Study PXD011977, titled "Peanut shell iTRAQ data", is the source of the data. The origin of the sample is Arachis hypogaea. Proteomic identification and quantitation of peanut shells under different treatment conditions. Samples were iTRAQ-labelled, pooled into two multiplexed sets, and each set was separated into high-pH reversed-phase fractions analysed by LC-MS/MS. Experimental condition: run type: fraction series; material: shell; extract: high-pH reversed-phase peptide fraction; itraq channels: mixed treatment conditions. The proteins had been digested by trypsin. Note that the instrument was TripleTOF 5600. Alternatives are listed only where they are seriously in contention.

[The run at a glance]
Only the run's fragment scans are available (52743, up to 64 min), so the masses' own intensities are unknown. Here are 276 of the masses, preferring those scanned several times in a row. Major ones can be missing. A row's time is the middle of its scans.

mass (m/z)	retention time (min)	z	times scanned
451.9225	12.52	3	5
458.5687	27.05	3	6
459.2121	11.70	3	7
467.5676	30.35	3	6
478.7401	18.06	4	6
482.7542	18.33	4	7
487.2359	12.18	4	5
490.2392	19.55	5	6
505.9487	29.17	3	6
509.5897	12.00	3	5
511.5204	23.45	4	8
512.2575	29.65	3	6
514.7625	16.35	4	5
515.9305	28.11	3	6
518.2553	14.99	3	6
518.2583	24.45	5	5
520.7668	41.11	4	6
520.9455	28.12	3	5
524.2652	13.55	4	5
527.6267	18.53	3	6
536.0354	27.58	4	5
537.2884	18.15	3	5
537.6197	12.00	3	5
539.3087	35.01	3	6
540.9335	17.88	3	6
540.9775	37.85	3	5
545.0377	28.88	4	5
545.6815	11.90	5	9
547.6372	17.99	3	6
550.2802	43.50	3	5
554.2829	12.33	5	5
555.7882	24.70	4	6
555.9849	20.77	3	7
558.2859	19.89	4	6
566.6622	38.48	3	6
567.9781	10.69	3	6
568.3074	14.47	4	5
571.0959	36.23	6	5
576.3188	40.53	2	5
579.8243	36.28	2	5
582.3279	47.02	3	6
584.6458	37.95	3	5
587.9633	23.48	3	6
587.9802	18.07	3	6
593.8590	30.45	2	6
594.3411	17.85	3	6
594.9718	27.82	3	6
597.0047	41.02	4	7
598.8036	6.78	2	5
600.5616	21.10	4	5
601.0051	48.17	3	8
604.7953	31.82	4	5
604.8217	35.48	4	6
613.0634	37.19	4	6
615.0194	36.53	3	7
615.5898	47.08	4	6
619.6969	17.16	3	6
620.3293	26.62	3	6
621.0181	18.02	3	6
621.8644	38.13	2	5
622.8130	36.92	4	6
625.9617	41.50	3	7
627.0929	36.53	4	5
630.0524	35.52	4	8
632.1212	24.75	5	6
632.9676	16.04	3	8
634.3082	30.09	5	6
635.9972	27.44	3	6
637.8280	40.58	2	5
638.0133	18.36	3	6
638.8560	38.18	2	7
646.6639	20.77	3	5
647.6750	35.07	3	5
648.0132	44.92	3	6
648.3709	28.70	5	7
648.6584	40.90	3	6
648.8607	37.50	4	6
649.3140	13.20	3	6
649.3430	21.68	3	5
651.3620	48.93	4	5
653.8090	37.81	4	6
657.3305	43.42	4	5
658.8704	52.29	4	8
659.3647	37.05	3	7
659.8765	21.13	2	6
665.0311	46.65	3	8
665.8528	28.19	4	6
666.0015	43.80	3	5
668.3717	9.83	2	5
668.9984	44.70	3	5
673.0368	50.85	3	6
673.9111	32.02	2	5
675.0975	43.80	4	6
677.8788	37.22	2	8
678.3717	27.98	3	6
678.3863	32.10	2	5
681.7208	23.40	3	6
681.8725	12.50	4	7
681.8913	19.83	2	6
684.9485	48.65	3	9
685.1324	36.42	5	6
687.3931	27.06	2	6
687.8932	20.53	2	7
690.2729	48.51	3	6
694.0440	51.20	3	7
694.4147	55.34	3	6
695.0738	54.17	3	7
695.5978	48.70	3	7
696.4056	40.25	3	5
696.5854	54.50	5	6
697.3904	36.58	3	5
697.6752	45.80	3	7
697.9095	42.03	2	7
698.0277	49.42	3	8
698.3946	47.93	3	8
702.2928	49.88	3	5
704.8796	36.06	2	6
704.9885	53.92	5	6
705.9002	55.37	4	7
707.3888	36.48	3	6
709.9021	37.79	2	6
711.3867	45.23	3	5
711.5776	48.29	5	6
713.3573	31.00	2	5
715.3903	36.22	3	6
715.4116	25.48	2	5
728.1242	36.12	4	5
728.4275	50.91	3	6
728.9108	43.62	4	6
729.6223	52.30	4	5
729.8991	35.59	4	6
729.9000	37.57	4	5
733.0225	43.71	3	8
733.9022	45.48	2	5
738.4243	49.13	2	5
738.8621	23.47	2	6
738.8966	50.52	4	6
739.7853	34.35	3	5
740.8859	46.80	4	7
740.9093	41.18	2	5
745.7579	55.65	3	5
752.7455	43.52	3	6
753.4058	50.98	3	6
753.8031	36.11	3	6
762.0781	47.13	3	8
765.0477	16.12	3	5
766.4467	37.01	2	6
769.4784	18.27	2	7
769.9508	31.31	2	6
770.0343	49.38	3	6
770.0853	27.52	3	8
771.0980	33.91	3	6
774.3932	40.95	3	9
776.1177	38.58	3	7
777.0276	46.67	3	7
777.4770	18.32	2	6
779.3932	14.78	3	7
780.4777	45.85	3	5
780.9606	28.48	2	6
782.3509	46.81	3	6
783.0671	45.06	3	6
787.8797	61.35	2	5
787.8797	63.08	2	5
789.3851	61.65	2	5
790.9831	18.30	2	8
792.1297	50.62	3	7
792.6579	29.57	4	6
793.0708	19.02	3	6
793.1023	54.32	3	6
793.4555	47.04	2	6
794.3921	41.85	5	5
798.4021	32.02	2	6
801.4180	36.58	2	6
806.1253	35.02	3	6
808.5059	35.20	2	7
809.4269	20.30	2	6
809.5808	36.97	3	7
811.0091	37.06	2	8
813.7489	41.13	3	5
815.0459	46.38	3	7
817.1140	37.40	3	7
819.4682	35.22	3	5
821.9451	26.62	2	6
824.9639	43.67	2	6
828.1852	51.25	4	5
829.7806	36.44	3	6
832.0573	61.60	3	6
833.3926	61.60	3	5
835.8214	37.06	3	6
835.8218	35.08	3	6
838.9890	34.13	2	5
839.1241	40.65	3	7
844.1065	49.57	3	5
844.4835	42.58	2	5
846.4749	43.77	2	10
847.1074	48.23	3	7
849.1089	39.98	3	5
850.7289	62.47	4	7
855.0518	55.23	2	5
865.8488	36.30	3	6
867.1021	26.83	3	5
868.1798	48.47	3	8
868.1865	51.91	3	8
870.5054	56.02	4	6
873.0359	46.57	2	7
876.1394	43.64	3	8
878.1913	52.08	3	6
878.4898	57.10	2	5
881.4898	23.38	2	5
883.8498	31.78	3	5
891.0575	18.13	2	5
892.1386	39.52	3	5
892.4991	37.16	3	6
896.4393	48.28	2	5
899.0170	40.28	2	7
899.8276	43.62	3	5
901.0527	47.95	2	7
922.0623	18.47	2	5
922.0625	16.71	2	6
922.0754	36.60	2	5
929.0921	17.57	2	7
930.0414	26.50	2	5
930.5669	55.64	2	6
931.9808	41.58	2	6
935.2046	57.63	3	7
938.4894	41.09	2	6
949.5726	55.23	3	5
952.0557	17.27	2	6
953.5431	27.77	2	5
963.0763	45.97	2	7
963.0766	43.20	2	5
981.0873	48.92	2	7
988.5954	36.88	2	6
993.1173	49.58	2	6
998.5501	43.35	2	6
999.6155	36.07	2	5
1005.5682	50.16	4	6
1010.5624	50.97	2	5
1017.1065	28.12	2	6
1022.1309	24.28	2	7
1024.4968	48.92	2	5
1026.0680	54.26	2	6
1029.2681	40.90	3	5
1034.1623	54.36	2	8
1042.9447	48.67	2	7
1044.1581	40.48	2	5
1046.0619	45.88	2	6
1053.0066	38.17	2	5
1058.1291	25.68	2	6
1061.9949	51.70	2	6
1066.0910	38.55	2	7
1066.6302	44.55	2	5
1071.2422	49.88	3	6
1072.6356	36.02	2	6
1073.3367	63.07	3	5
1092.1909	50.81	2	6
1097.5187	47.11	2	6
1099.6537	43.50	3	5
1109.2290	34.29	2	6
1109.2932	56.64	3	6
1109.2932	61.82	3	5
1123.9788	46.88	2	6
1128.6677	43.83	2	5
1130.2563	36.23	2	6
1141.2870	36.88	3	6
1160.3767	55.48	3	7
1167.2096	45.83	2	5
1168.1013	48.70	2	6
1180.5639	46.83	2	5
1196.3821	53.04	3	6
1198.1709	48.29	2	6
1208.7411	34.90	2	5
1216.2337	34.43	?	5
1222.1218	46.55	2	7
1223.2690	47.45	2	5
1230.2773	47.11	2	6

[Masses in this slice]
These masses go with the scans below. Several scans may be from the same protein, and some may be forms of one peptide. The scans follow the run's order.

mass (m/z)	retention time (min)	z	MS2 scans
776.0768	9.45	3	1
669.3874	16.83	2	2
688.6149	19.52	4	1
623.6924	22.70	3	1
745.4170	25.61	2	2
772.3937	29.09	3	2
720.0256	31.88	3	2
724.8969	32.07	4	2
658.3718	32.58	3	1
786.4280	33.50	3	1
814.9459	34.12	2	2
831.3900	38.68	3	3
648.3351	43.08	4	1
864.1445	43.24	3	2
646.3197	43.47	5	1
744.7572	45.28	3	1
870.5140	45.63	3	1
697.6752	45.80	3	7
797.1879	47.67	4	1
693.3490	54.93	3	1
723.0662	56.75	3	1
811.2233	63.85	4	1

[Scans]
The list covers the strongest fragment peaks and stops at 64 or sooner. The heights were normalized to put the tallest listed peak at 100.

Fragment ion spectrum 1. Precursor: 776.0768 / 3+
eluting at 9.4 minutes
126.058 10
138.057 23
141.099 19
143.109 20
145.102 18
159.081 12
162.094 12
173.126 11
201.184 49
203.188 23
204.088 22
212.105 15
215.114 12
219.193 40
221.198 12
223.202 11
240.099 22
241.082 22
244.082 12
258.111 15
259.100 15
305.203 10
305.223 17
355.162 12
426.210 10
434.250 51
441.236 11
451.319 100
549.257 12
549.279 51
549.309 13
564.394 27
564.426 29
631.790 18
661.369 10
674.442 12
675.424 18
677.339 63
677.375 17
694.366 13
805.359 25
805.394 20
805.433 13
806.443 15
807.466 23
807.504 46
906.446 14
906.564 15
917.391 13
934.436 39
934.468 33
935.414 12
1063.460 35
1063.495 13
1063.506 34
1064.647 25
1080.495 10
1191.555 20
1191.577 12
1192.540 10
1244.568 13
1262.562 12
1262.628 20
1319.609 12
Top hit: [iTRAQ8plex]-EDQQEEQAGTVDQIK[iTRAQ8plex]
Reliability: confident, 99%
Alternatives: none found
What each peak is:
* 434.250 = b1
* 451.319 = y1
* 549.279 = b2
* 564.394 = y2
* 675.424 = y3-NH3
* 677.339 = b3
* 805.394 = b4
* 807.504 = y4
* 906.446 = a5
* 906.564 = y5
* 934.436 = b5
* 1063.495 = b6
* 1191.555 = b7
* 1244.568 = b8-H2O
* 1262.562 = b8
* 1319.609 = b9

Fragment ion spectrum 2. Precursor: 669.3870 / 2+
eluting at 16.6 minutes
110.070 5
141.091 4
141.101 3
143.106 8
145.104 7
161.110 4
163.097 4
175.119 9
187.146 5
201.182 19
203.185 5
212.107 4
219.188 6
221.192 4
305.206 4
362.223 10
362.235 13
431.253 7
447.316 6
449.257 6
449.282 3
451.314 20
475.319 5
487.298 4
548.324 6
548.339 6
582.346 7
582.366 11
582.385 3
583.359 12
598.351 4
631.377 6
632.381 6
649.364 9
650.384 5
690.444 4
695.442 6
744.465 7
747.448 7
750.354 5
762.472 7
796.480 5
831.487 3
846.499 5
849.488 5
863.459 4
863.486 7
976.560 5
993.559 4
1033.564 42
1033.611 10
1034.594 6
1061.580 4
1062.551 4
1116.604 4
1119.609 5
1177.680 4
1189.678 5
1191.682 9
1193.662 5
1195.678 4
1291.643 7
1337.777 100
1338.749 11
Top hit: [iTRAQ8plex]-GLGGSAVFVAR
Reliability: fairly confident, 90%
Alternatives: none found
What each peak is:
* 175.119 = y1
* 362.235 = b1
* 475.319 = b2
* 846.499 = b7
* 863.486 = y9
* 976.560 = y10
* 993.559 = b8

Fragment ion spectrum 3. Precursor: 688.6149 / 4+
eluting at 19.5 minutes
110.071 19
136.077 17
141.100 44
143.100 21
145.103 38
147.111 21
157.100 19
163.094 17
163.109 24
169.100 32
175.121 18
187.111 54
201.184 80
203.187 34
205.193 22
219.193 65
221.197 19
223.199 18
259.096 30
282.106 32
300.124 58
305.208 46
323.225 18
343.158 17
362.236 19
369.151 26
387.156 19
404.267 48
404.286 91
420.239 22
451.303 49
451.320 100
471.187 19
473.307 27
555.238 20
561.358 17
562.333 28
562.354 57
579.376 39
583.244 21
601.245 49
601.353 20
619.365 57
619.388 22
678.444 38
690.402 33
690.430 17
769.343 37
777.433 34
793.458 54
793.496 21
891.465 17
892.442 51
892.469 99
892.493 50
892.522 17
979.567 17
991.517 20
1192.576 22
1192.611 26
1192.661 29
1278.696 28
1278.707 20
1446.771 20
Top hit: [iTRAQ8plex]-VSQASDVSNLPAPSDSVDVQK[iTRAQ8plex]
Reliability: confident, 99%
Alternatives: none found
What each peak is:
* 404.286 = b1
* 451.320 = y1
* 473.307 = b2-H2O
* 555.238 = int(PAPSDS)
* 562.354 = y2-NH3
* 579.376 = y2
* 601.245 = int(PSDSVD)
* 601.353 = b3-H2O
* 619.365 = b3
* 678.444 = y3
* 690.402 = b4
* 777.433 = b5
* 793.458 = y4
* 892.469 = b6
* 979.567 = y6
* 991.517 = b7
* 1192.611 = b9
* 1278.696 = y9
* 1446.771 = y11

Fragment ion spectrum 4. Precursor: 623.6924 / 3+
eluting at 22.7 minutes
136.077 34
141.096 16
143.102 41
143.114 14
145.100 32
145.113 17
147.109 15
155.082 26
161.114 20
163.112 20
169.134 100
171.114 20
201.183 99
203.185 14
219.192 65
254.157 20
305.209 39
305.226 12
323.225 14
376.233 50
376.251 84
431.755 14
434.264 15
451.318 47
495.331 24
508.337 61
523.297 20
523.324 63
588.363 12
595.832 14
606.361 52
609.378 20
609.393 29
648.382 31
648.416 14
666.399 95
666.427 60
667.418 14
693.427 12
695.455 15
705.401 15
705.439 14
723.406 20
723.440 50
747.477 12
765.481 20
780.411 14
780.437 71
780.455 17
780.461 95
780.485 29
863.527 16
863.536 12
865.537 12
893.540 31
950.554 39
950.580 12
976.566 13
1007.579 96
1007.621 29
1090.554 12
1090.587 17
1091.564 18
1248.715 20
Top hit: [iTRAQ8plex]-AFTVGIGGPVGTGK[iTRAQ8plex]
Reliability: confident, 99%
Alternatives: none found
What each peak is:
* 376.251 = b1
* 451.318 = y1
* 495.331 = a2
* 508.337 = y2
* 523.324 = b2
* 606.361 = b3-H2O
* 609.393 = y3
* 666.399 = y4
* 723.440 = b4
* 747.477 = y5-H2O
* 765.481 = y5
* 780.455 = b5
* 893.540 = b6
* 950.554 = b7
* 976.566 = y8
* 1007.579 = b8

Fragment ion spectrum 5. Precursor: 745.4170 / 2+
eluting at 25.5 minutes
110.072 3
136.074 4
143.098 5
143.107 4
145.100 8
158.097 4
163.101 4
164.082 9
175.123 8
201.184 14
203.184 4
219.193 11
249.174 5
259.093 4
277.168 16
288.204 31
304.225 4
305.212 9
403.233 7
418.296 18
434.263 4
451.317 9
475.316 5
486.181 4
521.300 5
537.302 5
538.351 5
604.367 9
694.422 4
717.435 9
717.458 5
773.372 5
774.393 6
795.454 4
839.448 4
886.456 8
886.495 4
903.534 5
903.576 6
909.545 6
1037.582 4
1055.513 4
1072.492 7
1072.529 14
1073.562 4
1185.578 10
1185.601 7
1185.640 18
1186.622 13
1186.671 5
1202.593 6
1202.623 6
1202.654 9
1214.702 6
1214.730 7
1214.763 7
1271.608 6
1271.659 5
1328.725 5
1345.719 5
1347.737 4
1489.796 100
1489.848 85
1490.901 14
Top hit: [iTRAQ8plex]-LGELPGTDDLR
Reliability: confident, 99%
Alternatives: none found
What each peak is:
* 288.204 = y2
* 305.212 = whole tag
* 403.233 = y3
* 418.296 = b1
* 475.316 = b2
* 604.367 = b3
* 717.435 = b4
* 773.372 = y7
* 886.456 = y8
* 1055.513 = y10-NH3
* 1072.529 = y10
* 1202.623 = b9

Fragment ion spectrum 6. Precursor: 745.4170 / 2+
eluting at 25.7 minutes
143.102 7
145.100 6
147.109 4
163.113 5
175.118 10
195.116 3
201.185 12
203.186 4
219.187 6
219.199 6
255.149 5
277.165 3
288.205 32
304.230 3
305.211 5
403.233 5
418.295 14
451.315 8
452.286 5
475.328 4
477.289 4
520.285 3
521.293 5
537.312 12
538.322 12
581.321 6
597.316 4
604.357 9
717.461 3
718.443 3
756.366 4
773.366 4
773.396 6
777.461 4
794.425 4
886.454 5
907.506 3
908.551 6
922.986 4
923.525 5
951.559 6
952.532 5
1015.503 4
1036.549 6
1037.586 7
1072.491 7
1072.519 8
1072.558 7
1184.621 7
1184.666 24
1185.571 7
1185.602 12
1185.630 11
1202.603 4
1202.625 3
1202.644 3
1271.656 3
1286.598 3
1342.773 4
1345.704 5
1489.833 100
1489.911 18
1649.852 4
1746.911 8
The same precursor as scan 5 and at about the same time. Recurring here: scan 5's b1, b3, b9, y2, y3, y7, y8 and y10.
Top hit: [iTRAQ8plex]-LGELPGTDDLR
Reliability: confident, 99%
Alternatives: none found
What each peak is:
* 175.118 = y1
* 288.205 = y2
* 305.211 = whole tag
* 403.233 = y3
* 418.295 = b1
* 604.357 = b3
* 756.366 = y7-NH3
* 773.366 = y7
* 886.454 = y8
* 1015.503 = y9
* 1072.519 = y10
* 1184.621 = b9-H2O
* 1202.625 = b9

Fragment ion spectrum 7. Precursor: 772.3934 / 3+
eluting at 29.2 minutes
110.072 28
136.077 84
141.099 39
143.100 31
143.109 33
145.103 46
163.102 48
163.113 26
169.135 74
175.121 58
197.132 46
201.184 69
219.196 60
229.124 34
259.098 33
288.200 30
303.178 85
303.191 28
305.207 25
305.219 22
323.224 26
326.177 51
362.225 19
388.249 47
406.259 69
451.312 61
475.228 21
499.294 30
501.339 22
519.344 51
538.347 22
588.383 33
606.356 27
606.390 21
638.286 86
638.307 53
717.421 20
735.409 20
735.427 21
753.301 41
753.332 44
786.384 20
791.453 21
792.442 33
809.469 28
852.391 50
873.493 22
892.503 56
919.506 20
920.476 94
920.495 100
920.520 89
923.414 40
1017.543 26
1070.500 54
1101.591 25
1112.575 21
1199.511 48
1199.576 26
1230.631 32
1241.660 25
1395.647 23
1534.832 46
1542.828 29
Top hit: [iTRAQ8plex]-TLSEGQPVEFAVDYGDAGR
Reliability: confident, 99%
Alternatives: none found
What each peak is:
* 136.077 = Y immonium
* 175.121 = y1
* 303.178 = y3
* 406.259 = b1
* 475.228 = y5
* 501.339 = b2-H2O
* 519.344 = b2
* 638.286 = y6
* 717.421 = b4-H2O
* 735.427 = b4
* 753.301 = y7
* 792.442 = b5
* 852.391 = y8
* 892.503 = a6
* 920.495 = b6
* 923.414 = y9
* 1017.543 = b7
* 1070.500 = y10
* 1199.511 = y11
* 1395.647 = y13

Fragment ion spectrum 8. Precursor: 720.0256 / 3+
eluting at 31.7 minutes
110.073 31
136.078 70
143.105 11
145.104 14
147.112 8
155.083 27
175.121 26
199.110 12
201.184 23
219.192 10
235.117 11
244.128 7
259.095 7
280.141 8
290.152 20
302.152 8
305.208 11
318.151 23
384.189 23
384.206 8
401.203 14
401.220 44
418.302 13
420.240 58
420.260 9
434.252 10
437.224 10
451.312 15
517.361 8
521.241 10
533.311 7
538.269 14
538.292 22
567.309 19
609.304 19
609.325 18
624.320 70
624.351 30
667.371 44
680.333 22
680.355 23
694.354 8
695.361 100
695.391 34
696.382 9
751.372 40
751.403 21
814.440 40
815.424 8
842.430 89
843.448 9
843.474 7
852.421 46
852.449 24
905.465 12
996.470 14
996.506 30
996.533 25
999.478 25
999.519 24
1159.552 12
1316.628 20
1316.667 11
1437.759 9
Top hit: [iTRAQ8plex]-DFGAFPGYFTAAAHPER
Reliability: confident, 99%
Alternatives: none found
What each peak is:
* 110.073 = H immonium
* 136.078 = Y immonium
* 175.121 = y1
* 235.117 = int(HP)
* 244.128 = int(TAA)
* 280.141 = int(AAH)
* 305.208 = whole tag
* 384.189 = y3-NH3
* 401.220 = y3
* 420.240 = b1
* 521.241 = y4-NH3
* 538.269 = y4
* 567.309 = b2
* 609.304 = y5
* 624.320 = b3
* 667.371 = a4
* 680.355 = y6
* 695.361 = b4
* 751.372 = y7
* 814.440 = a5
* 842.430 = b5
* 852.421 = y8
* 996.506 = b7
* 999.519 = y9
* 1159.552 = b8
* 1316.628 = y12

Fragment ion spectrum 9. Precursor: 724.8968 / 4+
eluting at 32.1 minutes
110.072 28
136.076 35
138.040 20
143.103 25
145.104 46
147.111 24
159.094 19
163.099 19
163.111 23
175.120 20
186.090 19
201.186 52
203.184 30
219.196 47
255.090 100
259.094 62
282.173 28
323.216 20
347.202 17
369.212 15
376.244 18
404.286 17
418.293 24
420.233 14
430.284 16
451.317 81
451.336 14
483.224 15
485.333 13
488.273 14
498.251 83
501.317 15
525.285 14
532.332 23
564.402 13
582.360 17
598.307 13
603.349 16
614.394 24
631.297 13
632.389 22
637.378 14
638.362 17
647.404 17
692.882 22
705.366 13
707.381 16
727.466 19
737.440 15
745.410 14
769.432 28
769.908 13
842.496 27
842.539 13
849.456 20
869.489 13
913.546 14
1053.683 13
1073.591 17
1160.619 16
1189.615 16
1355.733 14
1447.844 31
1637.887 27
Top hit: [iTRAQ8plex]-K[iTRAQ8plex]AVETSC[Carbamidomethyl]PGVVSC[Carbamidomethyl]ADILALAAR
Reliability: fairly confident, 90%
Alternatives: none found
What each peak is:
* 175.120 = y1
* 430.284 = y4
* 498.251 = y19++++
* 501.317 = y5
* 614.394 = y6
* 692.882 = b7++
* 842.496 = y8
* 913.546 = y9
* 1073.591 = y10
* 1160.619 = y11
* 1189.615 = b17-H2O++
* 1637.887 = b10

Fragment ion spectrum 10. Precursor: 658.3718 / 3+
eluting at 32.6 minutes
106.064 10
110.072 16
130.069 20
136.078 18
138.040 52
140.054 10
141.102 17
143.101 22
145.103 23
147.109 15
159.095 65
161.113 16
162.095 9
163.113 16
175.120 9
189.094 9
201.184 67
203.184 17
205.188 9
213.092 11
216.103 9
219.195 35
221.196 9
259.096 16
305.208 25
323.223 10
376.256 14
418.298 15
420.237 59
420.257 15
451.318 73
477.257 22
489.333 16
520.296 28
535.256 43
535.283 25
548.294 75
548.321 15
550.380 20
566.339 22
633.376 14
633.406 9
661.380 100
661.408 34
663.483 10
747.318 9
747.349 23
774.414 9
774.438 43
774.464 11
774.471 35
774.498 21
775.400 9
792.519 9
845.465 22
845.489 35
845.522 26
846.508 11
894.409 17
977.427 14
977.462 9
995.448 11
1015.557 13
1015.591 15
Top hit: [iTRAQ8plex]-DGAVVVLQFVRFYR
Reliability: fairly confident, 90%
Alternatives: none found
What each peak is:
* 136.078 = Y immonium
* 175.120 = y1
* 305.208 = whole tag
* 420.237 = b1
* 477.257 = b2
* 520.296 = a3
* 548.294 = b3
* 845.489 = b6
* 1015.557 = y7

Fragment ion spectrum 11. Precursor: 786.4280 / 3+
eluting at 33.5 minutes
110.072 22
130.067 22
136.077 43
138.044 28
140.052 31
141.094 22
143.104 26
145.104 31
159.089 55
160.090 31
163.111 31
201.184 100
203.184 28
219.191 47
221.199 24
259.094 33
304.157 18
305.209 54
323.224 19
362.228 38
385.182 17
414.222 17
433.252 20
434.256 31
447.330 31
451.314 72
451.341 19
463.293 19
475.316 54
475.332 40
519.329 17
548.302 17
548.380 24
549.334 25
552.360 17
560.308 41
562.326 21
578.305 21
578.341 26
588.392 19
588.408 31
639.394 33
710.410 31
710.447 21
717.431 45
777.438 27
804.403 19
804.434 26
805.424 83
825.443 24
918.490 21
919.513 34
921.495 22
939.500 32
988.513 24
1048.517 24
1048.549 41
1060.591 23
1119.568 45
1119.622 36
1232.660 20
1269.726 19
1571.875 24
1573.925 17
Top hit: [iTRAQ8plex]-GILESDEALWNDASTK[iTRAQ8plex]
Reliability: confident, 99%
Alternatives: none found
What each peak is:
* 159.089 = W immonium
* 305.209 = whole tag
* 362.228 = b1
* 447.330 = a2
* 451.314 = y1
* 475.316 = b2
* 552.360 = y2
* 588.408 = b3
* 639.394 = y3
* 710.447 = y4
* 717.431 = b4
* 825.443 = y5
* 919.513 = b6
* 921.495 = y6-H2O
* 939.500 = y6
* 1048.549 = b7
* 1119.568 = b8
* 1232.660 = b9

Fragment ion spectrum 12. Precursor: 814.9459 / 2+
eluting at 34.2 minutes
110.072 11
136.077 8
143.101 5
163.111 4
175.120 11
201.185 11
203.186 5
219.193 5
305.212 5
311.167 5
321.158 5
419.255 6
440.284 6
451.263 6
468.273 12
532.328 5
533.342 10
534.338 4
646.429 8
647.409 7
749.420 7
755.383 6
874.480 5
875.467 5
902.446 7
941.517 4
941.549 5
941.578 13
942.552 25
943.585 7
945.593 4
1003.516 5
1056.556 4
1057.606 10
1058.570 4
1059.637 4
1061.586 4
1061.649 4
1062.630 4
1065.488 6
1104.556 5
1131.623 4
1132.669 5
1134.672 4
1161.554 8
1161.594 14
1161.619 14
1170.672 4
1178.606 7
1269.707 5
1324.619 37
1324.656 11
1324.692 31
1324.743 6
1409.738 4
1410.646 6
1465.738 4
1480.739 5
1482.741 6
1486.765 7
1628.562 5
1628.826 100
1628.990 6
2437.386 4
Top hit: [iTRAQ8plex]-YGTEFYILYR
Reliability: confident, 99%
Alternatives: none found
What each peak is:
* 136.077 = Y immonium
* 175.120 = y1
* 305.212 = whole tag
* 321.158 = y2-NH3
* 440.284 = a1
* 451.263 = y3
* 468.273 = b1
* 755.383 = b4
* 874.480 = y6
* 902.446 = b5
* 1003.516 = y7
* 1104.556 = y8
* 1161.594 = y9
* 1178.606 = b7

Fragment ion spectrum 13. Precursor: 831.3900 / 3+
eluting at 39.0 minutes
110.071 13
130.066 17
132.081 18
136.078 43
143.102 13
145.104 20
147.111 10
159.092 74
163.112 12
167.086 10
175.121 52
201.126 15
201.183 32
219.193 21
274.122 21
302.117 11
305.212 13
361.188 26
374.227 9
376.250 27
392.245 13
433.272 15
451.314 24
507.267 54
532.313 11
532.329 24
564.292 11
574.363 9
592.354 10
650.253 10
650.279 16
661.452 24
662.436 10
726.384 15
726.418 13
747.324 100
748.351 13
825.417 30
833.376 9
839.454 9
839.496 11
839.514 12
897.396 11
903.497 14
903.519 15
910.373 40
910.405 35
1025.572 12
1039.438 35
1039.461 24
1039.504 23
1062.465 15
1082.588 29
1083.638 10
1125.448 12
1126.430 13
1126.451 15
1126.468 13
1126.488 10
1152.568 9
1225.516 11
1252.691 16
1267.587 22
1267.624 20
Top hit: [iTRAQ8plex]-SN[Deamidated]GFGGVDLDWEYPSSDADR
Reliability: fairly confident, 90%
Alternatives: none found
What each peak is:
* 136.078 = Y immonium
* 159.092 = W immonium
* 175.121 = y1
* 274.122 = int(DW-CO)
* 302.117 = int(DW)
* 305.212 = whole tag
* 361.188 = y3
* 392.245 = b1
* 507.267 = b2
* 564.292 = b3
* 650.279 = y6
* 747.324 = y7
* 825.417 = b6
* 910.405 = y8
* 1039.438 = y9
* 1039.504 = b8
* 1152.568 = b9
* 1225.516 = y10
* 1267.624 = b10

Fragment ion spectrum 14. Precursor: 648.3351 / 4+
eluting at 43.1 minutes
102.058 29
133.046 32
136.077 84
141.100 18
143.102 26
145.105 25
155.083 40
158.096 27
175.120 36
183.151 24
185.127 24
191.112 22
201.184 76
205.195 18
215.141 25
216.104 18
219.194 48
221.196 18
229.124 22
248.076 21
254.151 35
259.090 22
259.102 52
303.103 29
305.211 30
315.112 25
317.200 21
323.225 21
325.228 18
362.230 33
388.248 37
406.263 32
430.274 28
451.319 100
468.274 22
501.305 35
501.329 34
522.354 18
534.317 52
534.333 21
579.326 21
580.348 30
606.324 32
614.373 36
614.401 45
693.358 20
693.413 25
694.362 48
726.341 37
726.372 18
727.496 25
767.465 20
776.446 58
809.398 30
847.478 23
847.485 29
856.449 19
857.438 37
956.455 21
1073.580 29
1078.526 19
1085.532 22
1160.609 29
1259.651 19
Top hit: [iTRAQ8plex]-TQLEAAC[Carbamidomethyl]PGVVSC[Carbamidomethyl]ADILALAAR
Reliability: confident, 99%
Alternatives: none found
What each peak is:
* 175.120 = y1
* 305.211 = whole tag
* 406.263 = b1
* 430.274 = y4
* 534.317 = b2
* 614.401 = y6
* 727.496 = y7
* 776.446 = b4
* 847.485 = b5
* 1073.580 = y10
* 1160.609 = y11

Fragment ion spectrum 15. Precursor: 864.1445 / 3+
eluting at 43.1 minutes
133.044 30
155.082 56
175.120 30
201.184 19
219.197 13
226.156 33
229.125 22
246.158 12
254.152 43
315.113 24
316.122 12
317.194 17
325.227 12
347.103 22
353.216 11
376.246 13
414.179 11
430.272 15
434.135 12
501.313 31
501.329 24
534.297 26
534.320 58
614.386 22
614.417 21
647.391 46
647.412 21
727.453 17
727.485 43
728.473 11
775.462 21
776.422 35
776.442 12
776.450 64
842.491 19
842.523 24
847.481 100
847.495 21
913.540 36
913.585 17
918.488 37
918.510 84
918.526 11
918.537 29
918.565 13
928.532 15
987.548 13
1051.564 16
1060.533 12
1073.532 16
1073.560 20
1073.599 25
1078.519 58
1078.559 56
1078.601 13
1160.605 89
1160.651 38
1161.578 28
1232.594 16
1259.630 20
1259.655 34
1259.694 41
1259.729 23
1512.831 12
Same neutral mass as scan 14, at another charge and at about the same time. Shared peaks include scan 14's b2, b4, b5, y1, y4, y7, y10 and y11.
Top hit: [iTRAQ8plex]-TQLEAAC[Carbamidomethyl]PGVVSC[Carbamidomethyl]ADILALAAR
Reliability: confident, 99%
Alternatives: none found
What each peak is:
* 133.044 = C(cam) immonium
* 175.120 = y1
* 229.125 = y2-NH3
* 246.158 = y2
* 254.152 = int(PGV)
* 315.113 = int(C[Carbamidomethyl]PG)
* 317.194 = y3
* 347.103 = int(C[Carbamidomethyl]AD)
* 414.179 = int(C[Carbamidomethyl]PGV)
* 430.272 = y4
* 434.135 = int(SC[Carbamidomethyl]AD)
* 501.313 = y5
* 534.320 = b2
* 647.412 = b3
* 727.485 = y7
* 776.442 = b4
* 842.523 = y8
* 847.481 = b5
* 913.540 = y9
* 918.526 = b6
* 1060.533 = b7-H2O
* 1073.560 = y10
* 1078.559 = b7
* 1160.605 = y11
* 1259.694 = y12
* 1512.831 = y15

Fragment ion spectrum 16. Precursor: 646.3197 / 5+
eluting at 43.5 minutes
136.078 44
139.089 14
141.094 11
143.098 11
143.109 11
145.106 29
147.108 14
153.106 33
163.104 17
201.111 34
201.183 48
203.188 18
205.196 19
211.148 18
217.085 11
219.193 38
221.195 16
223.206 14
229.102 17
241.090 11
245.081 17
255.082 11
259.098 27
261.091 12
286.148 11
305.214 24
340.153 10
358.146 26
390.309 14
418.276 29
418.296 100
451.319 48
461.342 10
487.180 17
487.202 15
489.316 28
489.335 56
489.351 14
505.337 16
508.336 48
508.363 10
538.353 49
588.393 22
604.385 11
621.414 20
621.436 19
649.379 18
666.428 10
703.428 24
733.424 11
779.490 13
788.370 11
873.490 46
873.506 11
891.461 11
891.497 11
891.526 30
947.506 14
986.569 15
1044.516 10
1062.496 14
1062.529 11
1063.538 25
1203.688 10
Top hit: [iTRAQ8plex]-LAVDEDDPLAGNYGDIPMEELQSK[iTRAQ8plex]
Reliability: fairly confident, 90%
Alternatives: none found
What each peak is:
* 136.078 = Y immonium
* 305.214 = whole tag
* 358.146 = int(PME)
* 390.309 = a1
* 418.296 = b1
* 451.319 = y1
* 461.342 = a2
* 489.335 = b2
* 538.353 = y2
* 588.393 = b3
* 649.379 = y3-NH3
* 703.428 = b4
* 779.490 = y4
* 891.497 = y5-NH3
* 947.506 = b6
* 1044.516 = b7-H2O
* 1062.529 = b7

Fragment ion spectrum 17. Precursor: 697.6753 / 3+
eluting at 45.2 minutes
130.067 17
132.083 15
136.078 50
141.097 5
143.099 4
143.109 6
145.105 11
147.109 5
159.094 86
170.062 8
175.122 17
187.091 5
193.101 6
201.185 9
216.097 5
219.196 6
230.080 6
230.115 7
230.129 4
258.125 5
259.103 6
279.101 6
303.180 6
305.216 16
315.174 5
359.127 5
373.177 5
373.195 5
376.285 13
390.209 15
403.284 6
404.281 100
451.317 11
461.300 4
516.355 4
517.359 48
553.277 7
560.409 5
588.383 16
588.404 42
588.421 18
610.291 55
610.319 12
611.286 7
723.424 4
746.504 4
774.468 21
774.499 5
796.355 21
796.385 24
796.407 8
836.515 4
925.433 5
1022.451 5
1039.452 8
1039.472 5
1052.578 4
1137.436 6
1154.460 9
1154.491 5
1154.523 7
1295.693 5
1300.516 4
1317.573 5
Top hit: [iTRAQ8plex]-VIAWYDNEWGYSQR
Reliability: confident, 99%
Alternatives: none found
What each peak is:
* 136.078 = Y immonium
* 159.094 = W immonium
* 175.122 = y1
* 216.097 = int(SQ)
* 230.080 = int(DN)
* 230.129 = int(AW-CO)
* 258.125 = int(AW)
* 303.180 = y2
* 305.216 = whole tag
* 373.177 = y3-NH3
* 376.285 = a1
* 390.209 = y3
* 404.281 = b1
* 517.359 = b2
* 553.277 = y4
* 560.409 = a3
* 588.404 = b3
* 610.291 = y5
* 774.468 = b4
* 796.385 = y6
* 925.433 = y7
* 1022.451 = y8-NH3
* 1039.452 = y8
* 1052.578 = b6
* 1154.491 = y9
* 1300.516 = y10-NH3
* 1317.573 = y10

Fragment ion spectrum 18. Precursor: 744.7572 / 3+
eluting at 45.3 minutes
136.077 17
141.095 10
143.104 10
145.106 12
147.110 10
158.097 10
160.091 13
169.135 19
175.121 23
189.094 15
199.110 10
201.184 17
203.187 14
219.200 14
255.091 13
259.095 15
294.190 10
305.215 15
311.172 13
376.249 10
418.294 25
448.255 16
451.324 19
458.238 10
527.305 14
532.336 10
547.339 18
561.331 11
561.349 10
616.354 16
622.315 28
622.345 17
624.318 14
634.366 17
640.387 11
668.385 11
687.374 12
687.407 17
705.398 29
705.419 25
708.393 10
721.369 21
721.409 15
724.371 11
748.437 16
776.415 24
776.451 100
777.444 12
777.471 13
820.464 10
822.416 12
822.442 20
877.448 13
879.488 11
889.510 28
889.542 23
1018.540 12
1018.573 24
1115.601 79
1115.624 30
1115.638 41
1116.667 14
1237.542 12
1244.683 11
Top hit: [iTRAQ8plex]-LESAAIVEPPVNFIVSSR
Reliability: confident, 99%
Alternatives: none found
What each peak is:
* 175.121 = y1
* 305.215 = whole tag
* 311.172 = int(PVN)
* 418.294 = b1
* 448.255 = y4
* 458.238 = int(PVNF)
* 547.339 = b2
* 561.331 = y5
* 616.354 = b3-H2O
* 634.366 = b3
* 687.407 = b4-H2O
* 705.419 = b4
* 708.393 = y6
* 776.451 = b5
* 822.442 = y7
* 889.542 = b6
* 1018.573 = y9
* 1115.624 = y10
* 1244.683 = y11

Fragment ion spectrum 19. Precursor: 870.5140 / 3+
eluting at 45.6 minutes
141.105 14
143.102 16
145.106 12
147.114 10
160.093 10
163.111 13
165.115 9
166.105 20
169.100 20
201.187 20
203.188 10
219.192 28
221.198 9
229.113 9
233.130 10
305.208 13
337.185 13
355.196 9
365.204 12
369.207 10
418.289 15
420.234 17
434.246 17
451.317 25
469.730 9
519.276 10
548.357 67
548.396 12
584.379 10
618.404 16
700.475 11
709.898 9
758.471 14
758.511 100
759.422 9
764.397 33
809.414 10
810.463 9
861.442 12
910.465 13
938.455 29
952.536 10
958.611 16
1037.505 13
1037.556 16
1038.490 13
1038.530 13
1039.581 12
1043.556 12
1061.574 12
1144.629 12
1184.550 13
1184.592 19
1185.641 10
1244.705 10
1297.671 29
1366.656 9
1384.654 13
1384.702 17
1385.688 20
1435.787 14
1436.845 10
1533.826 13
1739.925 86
Top hit: [iTRAQ8plex]-EFNNEVFLSPAVSIPLPK[iTRAQ8plex]
Reliability: confident, 99%
Alternatives: none found
What each peak is:
* 355.196 = int(SPAV)
* 451.317 = y1
* 758.511 = y4
* 809.414 = b4
* 938.455 = b5
* 958.611 = y6
* 1037.505 = b6
* 1184.592 = b7
* 1297.671 = b8
* 1384.702 = b9

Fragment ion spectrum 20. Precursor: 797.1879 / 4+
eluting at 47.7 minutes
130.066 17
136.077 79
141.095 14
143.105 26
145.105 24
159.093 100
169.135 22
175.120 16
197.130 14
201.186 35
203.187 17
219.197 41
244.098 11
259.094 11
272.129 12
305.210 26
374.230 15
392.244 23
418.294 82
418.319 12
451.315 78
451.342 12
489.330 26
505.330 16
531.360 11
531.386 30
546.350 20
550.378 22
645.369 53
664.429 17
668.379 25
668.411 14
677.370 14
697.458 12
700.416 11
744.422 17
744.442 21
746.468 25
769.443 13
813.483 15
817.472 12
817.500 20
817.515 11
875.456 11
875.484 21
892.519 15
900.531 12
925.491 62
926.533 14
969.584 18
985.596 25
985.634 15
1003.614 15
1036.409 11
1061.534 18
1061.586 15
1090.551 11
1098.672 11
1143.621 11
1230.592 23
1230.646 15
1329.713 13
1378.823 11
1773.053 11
Top hit: [iTRAQ8plex]-EGWIVGK[iTRAQ8plex]PAILLYTSDAGESWER
Reliability: tentative, 45%
Alternatives: [iTRAQ8plex]-LAVLSSEESRSEGHVSDSQK[iTRAQ8plex]K[iTRAQ8plex] - doubtful, 10%
The evidence is split between these peptides.
What each peak is (top candidate):
* 136.077 = Y immonium
* 159.093 = W immonium
* 175.120 = y1
* 677.370 = b3
* 1378.823 = b7
* 1773.053 = b11

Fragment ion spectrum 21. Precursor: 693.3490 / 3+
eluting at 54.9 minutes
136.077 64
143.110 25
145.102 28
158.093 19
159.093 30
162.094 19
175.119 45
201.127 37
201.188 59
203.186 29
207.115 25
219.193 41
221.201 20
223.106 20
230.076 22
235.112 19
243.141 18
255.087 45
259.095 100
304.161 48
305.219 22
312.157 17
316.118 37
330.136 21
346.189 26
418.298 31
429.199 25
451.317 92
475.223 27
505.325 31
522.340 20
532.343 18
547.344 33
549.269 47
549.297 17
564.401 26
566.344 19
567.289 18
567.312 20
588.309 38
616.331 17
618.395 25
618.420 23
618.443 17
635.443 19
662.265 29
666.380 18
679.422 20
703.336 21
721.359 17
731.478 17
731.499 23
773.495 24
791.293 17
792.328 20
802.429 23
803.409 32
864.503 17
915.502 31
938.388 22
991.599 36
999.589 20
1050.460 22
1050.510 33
Top hit: [iTRAQ8plex]-EDATVDDLIDVIEGNR
Reliability: fairly confident, 90%
Alternatives: none found
What each peak is:
* 158.093 = y1-NH3
* 175.119 = y1
* 346.189 = y3
* 475.223 = y4
* 588.309 = y5
* 721.359 = b4
* 802.429 = b5-H2O
* 915.502 = y8
* 1050.510 = b7

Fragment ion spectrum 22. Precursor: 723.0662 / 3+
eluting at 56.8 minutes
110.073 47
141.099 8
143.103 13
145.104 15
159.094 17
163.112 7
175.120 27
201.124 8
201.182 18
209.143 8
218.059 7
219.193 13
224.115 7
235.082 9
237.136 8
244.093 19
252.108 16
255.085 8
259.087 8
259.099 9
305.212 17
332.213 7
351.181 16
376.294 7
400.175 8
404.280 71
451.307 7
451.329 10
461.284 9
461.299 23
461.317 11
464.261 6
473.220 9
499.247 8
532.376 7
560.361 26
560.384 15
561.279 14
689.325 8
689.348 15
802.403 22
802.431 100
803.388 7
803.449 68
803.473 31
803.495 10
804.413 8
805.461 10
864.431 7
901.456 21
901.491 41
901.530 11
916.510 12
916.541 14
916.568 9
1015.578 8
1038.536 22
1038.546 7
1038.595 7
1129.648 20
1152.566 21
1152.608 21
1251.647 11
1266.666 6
Top hit: [iTRAQ8plex]-VGVQDIVNHVLQAWER
Reliability: confident, 99%
Alternatives: none found
What each peak is:
* 110.073 = H immonium
* 159.094 = W immonium
* 175.120 = y1
* 224.115 = int(NH-CO)
* 237.136 = int(HV)
* 244.093 = int(QD)
* 252.108 = int(NH)
* 305.212 = whole tag
* 404.280 = b1
* 461.299 = b2
* 464.261 = int(IVNH)
* 473.220 = y3-NH3
* 532.376 = a3
* 560.361 = b3
* 561.279 = y4
* 689.325 = y5
* 802.431 = y6
* 803.449 = b5
* 804.413 = y13++
* 901.491 = y7
* 916.541 = b6
* 1038.546 = y8
* 1129.648 = b8
* 1152.608 = y9
* 1251.647 = y10

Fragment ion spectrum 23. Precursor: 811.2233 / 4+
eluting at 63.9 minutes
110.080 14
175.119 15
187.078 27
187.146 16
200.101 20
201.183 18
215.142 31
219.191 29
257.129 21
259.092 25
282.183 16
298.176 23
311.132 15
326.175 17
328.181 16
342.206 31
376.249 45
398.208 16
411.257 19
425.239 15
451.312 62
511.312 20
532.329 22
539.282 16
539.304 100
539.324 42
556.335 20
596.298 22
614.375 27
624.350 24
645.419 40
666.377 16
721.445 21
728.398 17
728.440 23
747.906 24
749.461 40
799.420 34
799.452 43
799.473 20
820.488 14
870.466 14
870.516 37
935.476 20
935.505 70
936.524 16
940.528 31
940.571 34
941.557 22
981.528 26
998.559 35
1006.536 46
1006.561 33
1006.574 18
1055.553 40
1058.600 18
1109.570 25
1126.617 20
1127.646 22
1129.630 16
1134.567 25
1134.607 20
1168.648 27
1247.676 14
Top hit: [iTRAQ8plex]-AYPLADAQLTITILDLVQQAANYK[iTRAQ8plex]
Reliability: confident, 99%
Alternatives: none found
What each peak is:
* 282.183 = int(PLA)
* 376.249 = b1
* 451.312 = y1
* 511.312 = a2
* 539.304 = b2
* 596.298 = int(PLADAQ)
* 614.375 = y2
* 749.461 = b4
* 799.452 = y4
* 820.488 = b5
* 935.505 = b6
* 981.528 = y6-NH3
* 998.559 = y6
* 1006.561 = b7
* 1109.570 = y7-NH3
* 1126.617 = y7
* 1134.607 = b8
* 1247.676 = b9

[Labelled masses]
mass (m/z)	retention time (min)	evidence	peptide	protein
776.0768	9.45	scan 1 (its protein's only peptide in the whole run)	[iTRAQ8plex]-EDQQEEQAGTVDQIK[iTRAQ8plex]	Uncharacterized protein (A0A445EUL6) (rests on one peptide)
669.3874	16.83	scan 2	[iTRAQ8plex]-GLGGSAVFVAR	a variant or close relative of Coatomer subunit alpha (A0A444XRQ3)
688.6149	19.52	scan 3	[iTRAQ8plex]-VSQASDVSNLPAPSDSVDVQK[iTRAQ8plex]	PNC2
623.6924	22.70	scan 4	[iTRAQ8plex]-AFTVGIGGPVGTGK[iTRAQ8plex]	Urease accessory protein G (A0A444ZT13)
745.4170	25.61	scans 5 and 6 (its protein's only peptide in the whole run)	[iTRAQ8plex]-LGELPGTDDLR	BZIP domain-containing protein (A0A444WVI3) (rests on one peptide)
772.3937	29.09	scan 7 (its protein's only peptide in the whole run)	[iTRAQ8plex]-TLSEGQPVEFAVDYGDAGR	Uncharacterized protein (A0A445BT49) (rests on one peptide)
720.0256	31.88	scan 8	[iTRAQ8plex]-DFGAFPGYFTAAAHPER	AB hydrolase-1 domain-containing protein (A0A445A5E1)
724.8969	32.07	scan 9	[iTRAQ8plex]-K[iTRAQ8plex]AVETSC[Carbamidomethyl]PGVVSC[Carbamidomethyl]ADILALAAR	a variant or close relative of PNC2
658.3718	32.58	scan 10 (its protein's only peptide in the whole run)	[iTRAQ8plex]-DGAVVVLQFVRFYR	Replication protein A 70 kDa DNA-binding subunit B/D first OB fold domain-containing protein (A0A445CVA0) (rests on one peptide)
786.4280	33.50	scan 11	[iTRAQ8plex]-GILESDEALWNDASTK[iTRAQ8plex]	a variant or close relative of PNC2
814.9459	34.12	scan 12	[iTRAQ8plex]-YGTEFYILYR	aspartate--tRNA ligase (A0A445CWQ9)
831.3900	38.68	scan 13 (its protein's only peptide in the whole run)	[iTRAQ8plex]-SN[Deamidated]GFGGVDLDWEYPSSDADR	GH18 domain-containing protein (A0A445EMV1) (rests on one peptide)
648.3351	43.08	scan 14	[iTRAQ8plex]-TQLEAAC[Carbamidomethyl]PGVVSC[Carbamidomethyl]ADILALAAR	PNC2
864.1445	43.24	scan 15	[iTRAQ8plex]-TQLEAAC[Carbamidomethyl]PGVVSC[Carbamidomethyl]ADILALAAR	PNC2
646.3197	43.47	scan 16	[iTRAQ8plex]-LAVDEDDPLAGNYGDIPMEELQSK[iTRAQ8plex]	aspartate--tRNA ligase (A0A445CWQ9)
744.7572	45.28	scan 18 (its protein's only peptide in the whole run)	[iTRAQ8plex]-LESAAIVEPPVNFIVSSR	Proteasome activator subunit 4 (A0A445EW91) (rests on one peptide)
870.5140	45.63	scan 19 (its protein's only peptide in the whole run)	[iTRAQ8plex]-EFNNEVFLSPAVSIPLPK[iTRAQ8plex]	Uncharacterized protein (A0A445A0J1) (rests on one peptide)
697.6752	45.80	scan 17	[iTRAQ8plex]-VIAWYDNEWGYSQR	Glyceraldehyde-3-phosphate dehydrogenase (F8UX79)
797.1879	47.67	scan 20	[iTRAQ8plex]-EGWIVGK[iTRAQ8plex]PAILLYTSDAGESWER (only a guess)	Photosynthesis system II assembly factor Ycf48/Hcf136-like domain-containing protein (A0A445A7Z3), if the peptide is right
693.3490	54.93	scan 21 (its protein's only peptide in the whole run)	[iTRAQ8plex]-EDATVDDLIDVIEGNR	Developmentally-regulated G-protein (A0A444XHH6) (rests on one peptide)
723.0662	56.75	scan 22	[iTRAQ8plex]-VGVQDIVNHVLQAWER	Urease accessory protein G (A0A444ZT13)
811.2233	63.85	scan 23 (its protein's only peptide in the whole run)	[iTRAQ8plex]-AYPLADAQLTITILDLVQQAANYK[iTRAQ8plex]	Ribosomal protein eL8/eL30/eS12/Gadd45 domain-containing protein (A0A444WXD4) (rests on one peptide)

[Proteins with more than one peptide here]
- Scans 3, 9, 11, 14 and 15: 4 peptides of Cationic peroxidase 2 (PNC2, P22196) or of its close relatives.
- Scans 4 and 22: 2 peptides of Urease accessory protein G (Ahy_B03g062090, A0A444ZT13). These scans cover residues 76-89 and 256-271 of its 278 residues.
- Scans 12 and 16: 2 peptides of aspartate--tRNA ligase (Ahy_A06g030553, A0A445CWQ9). These scans cover residues 53-76 and 429-438 of its 546 residues.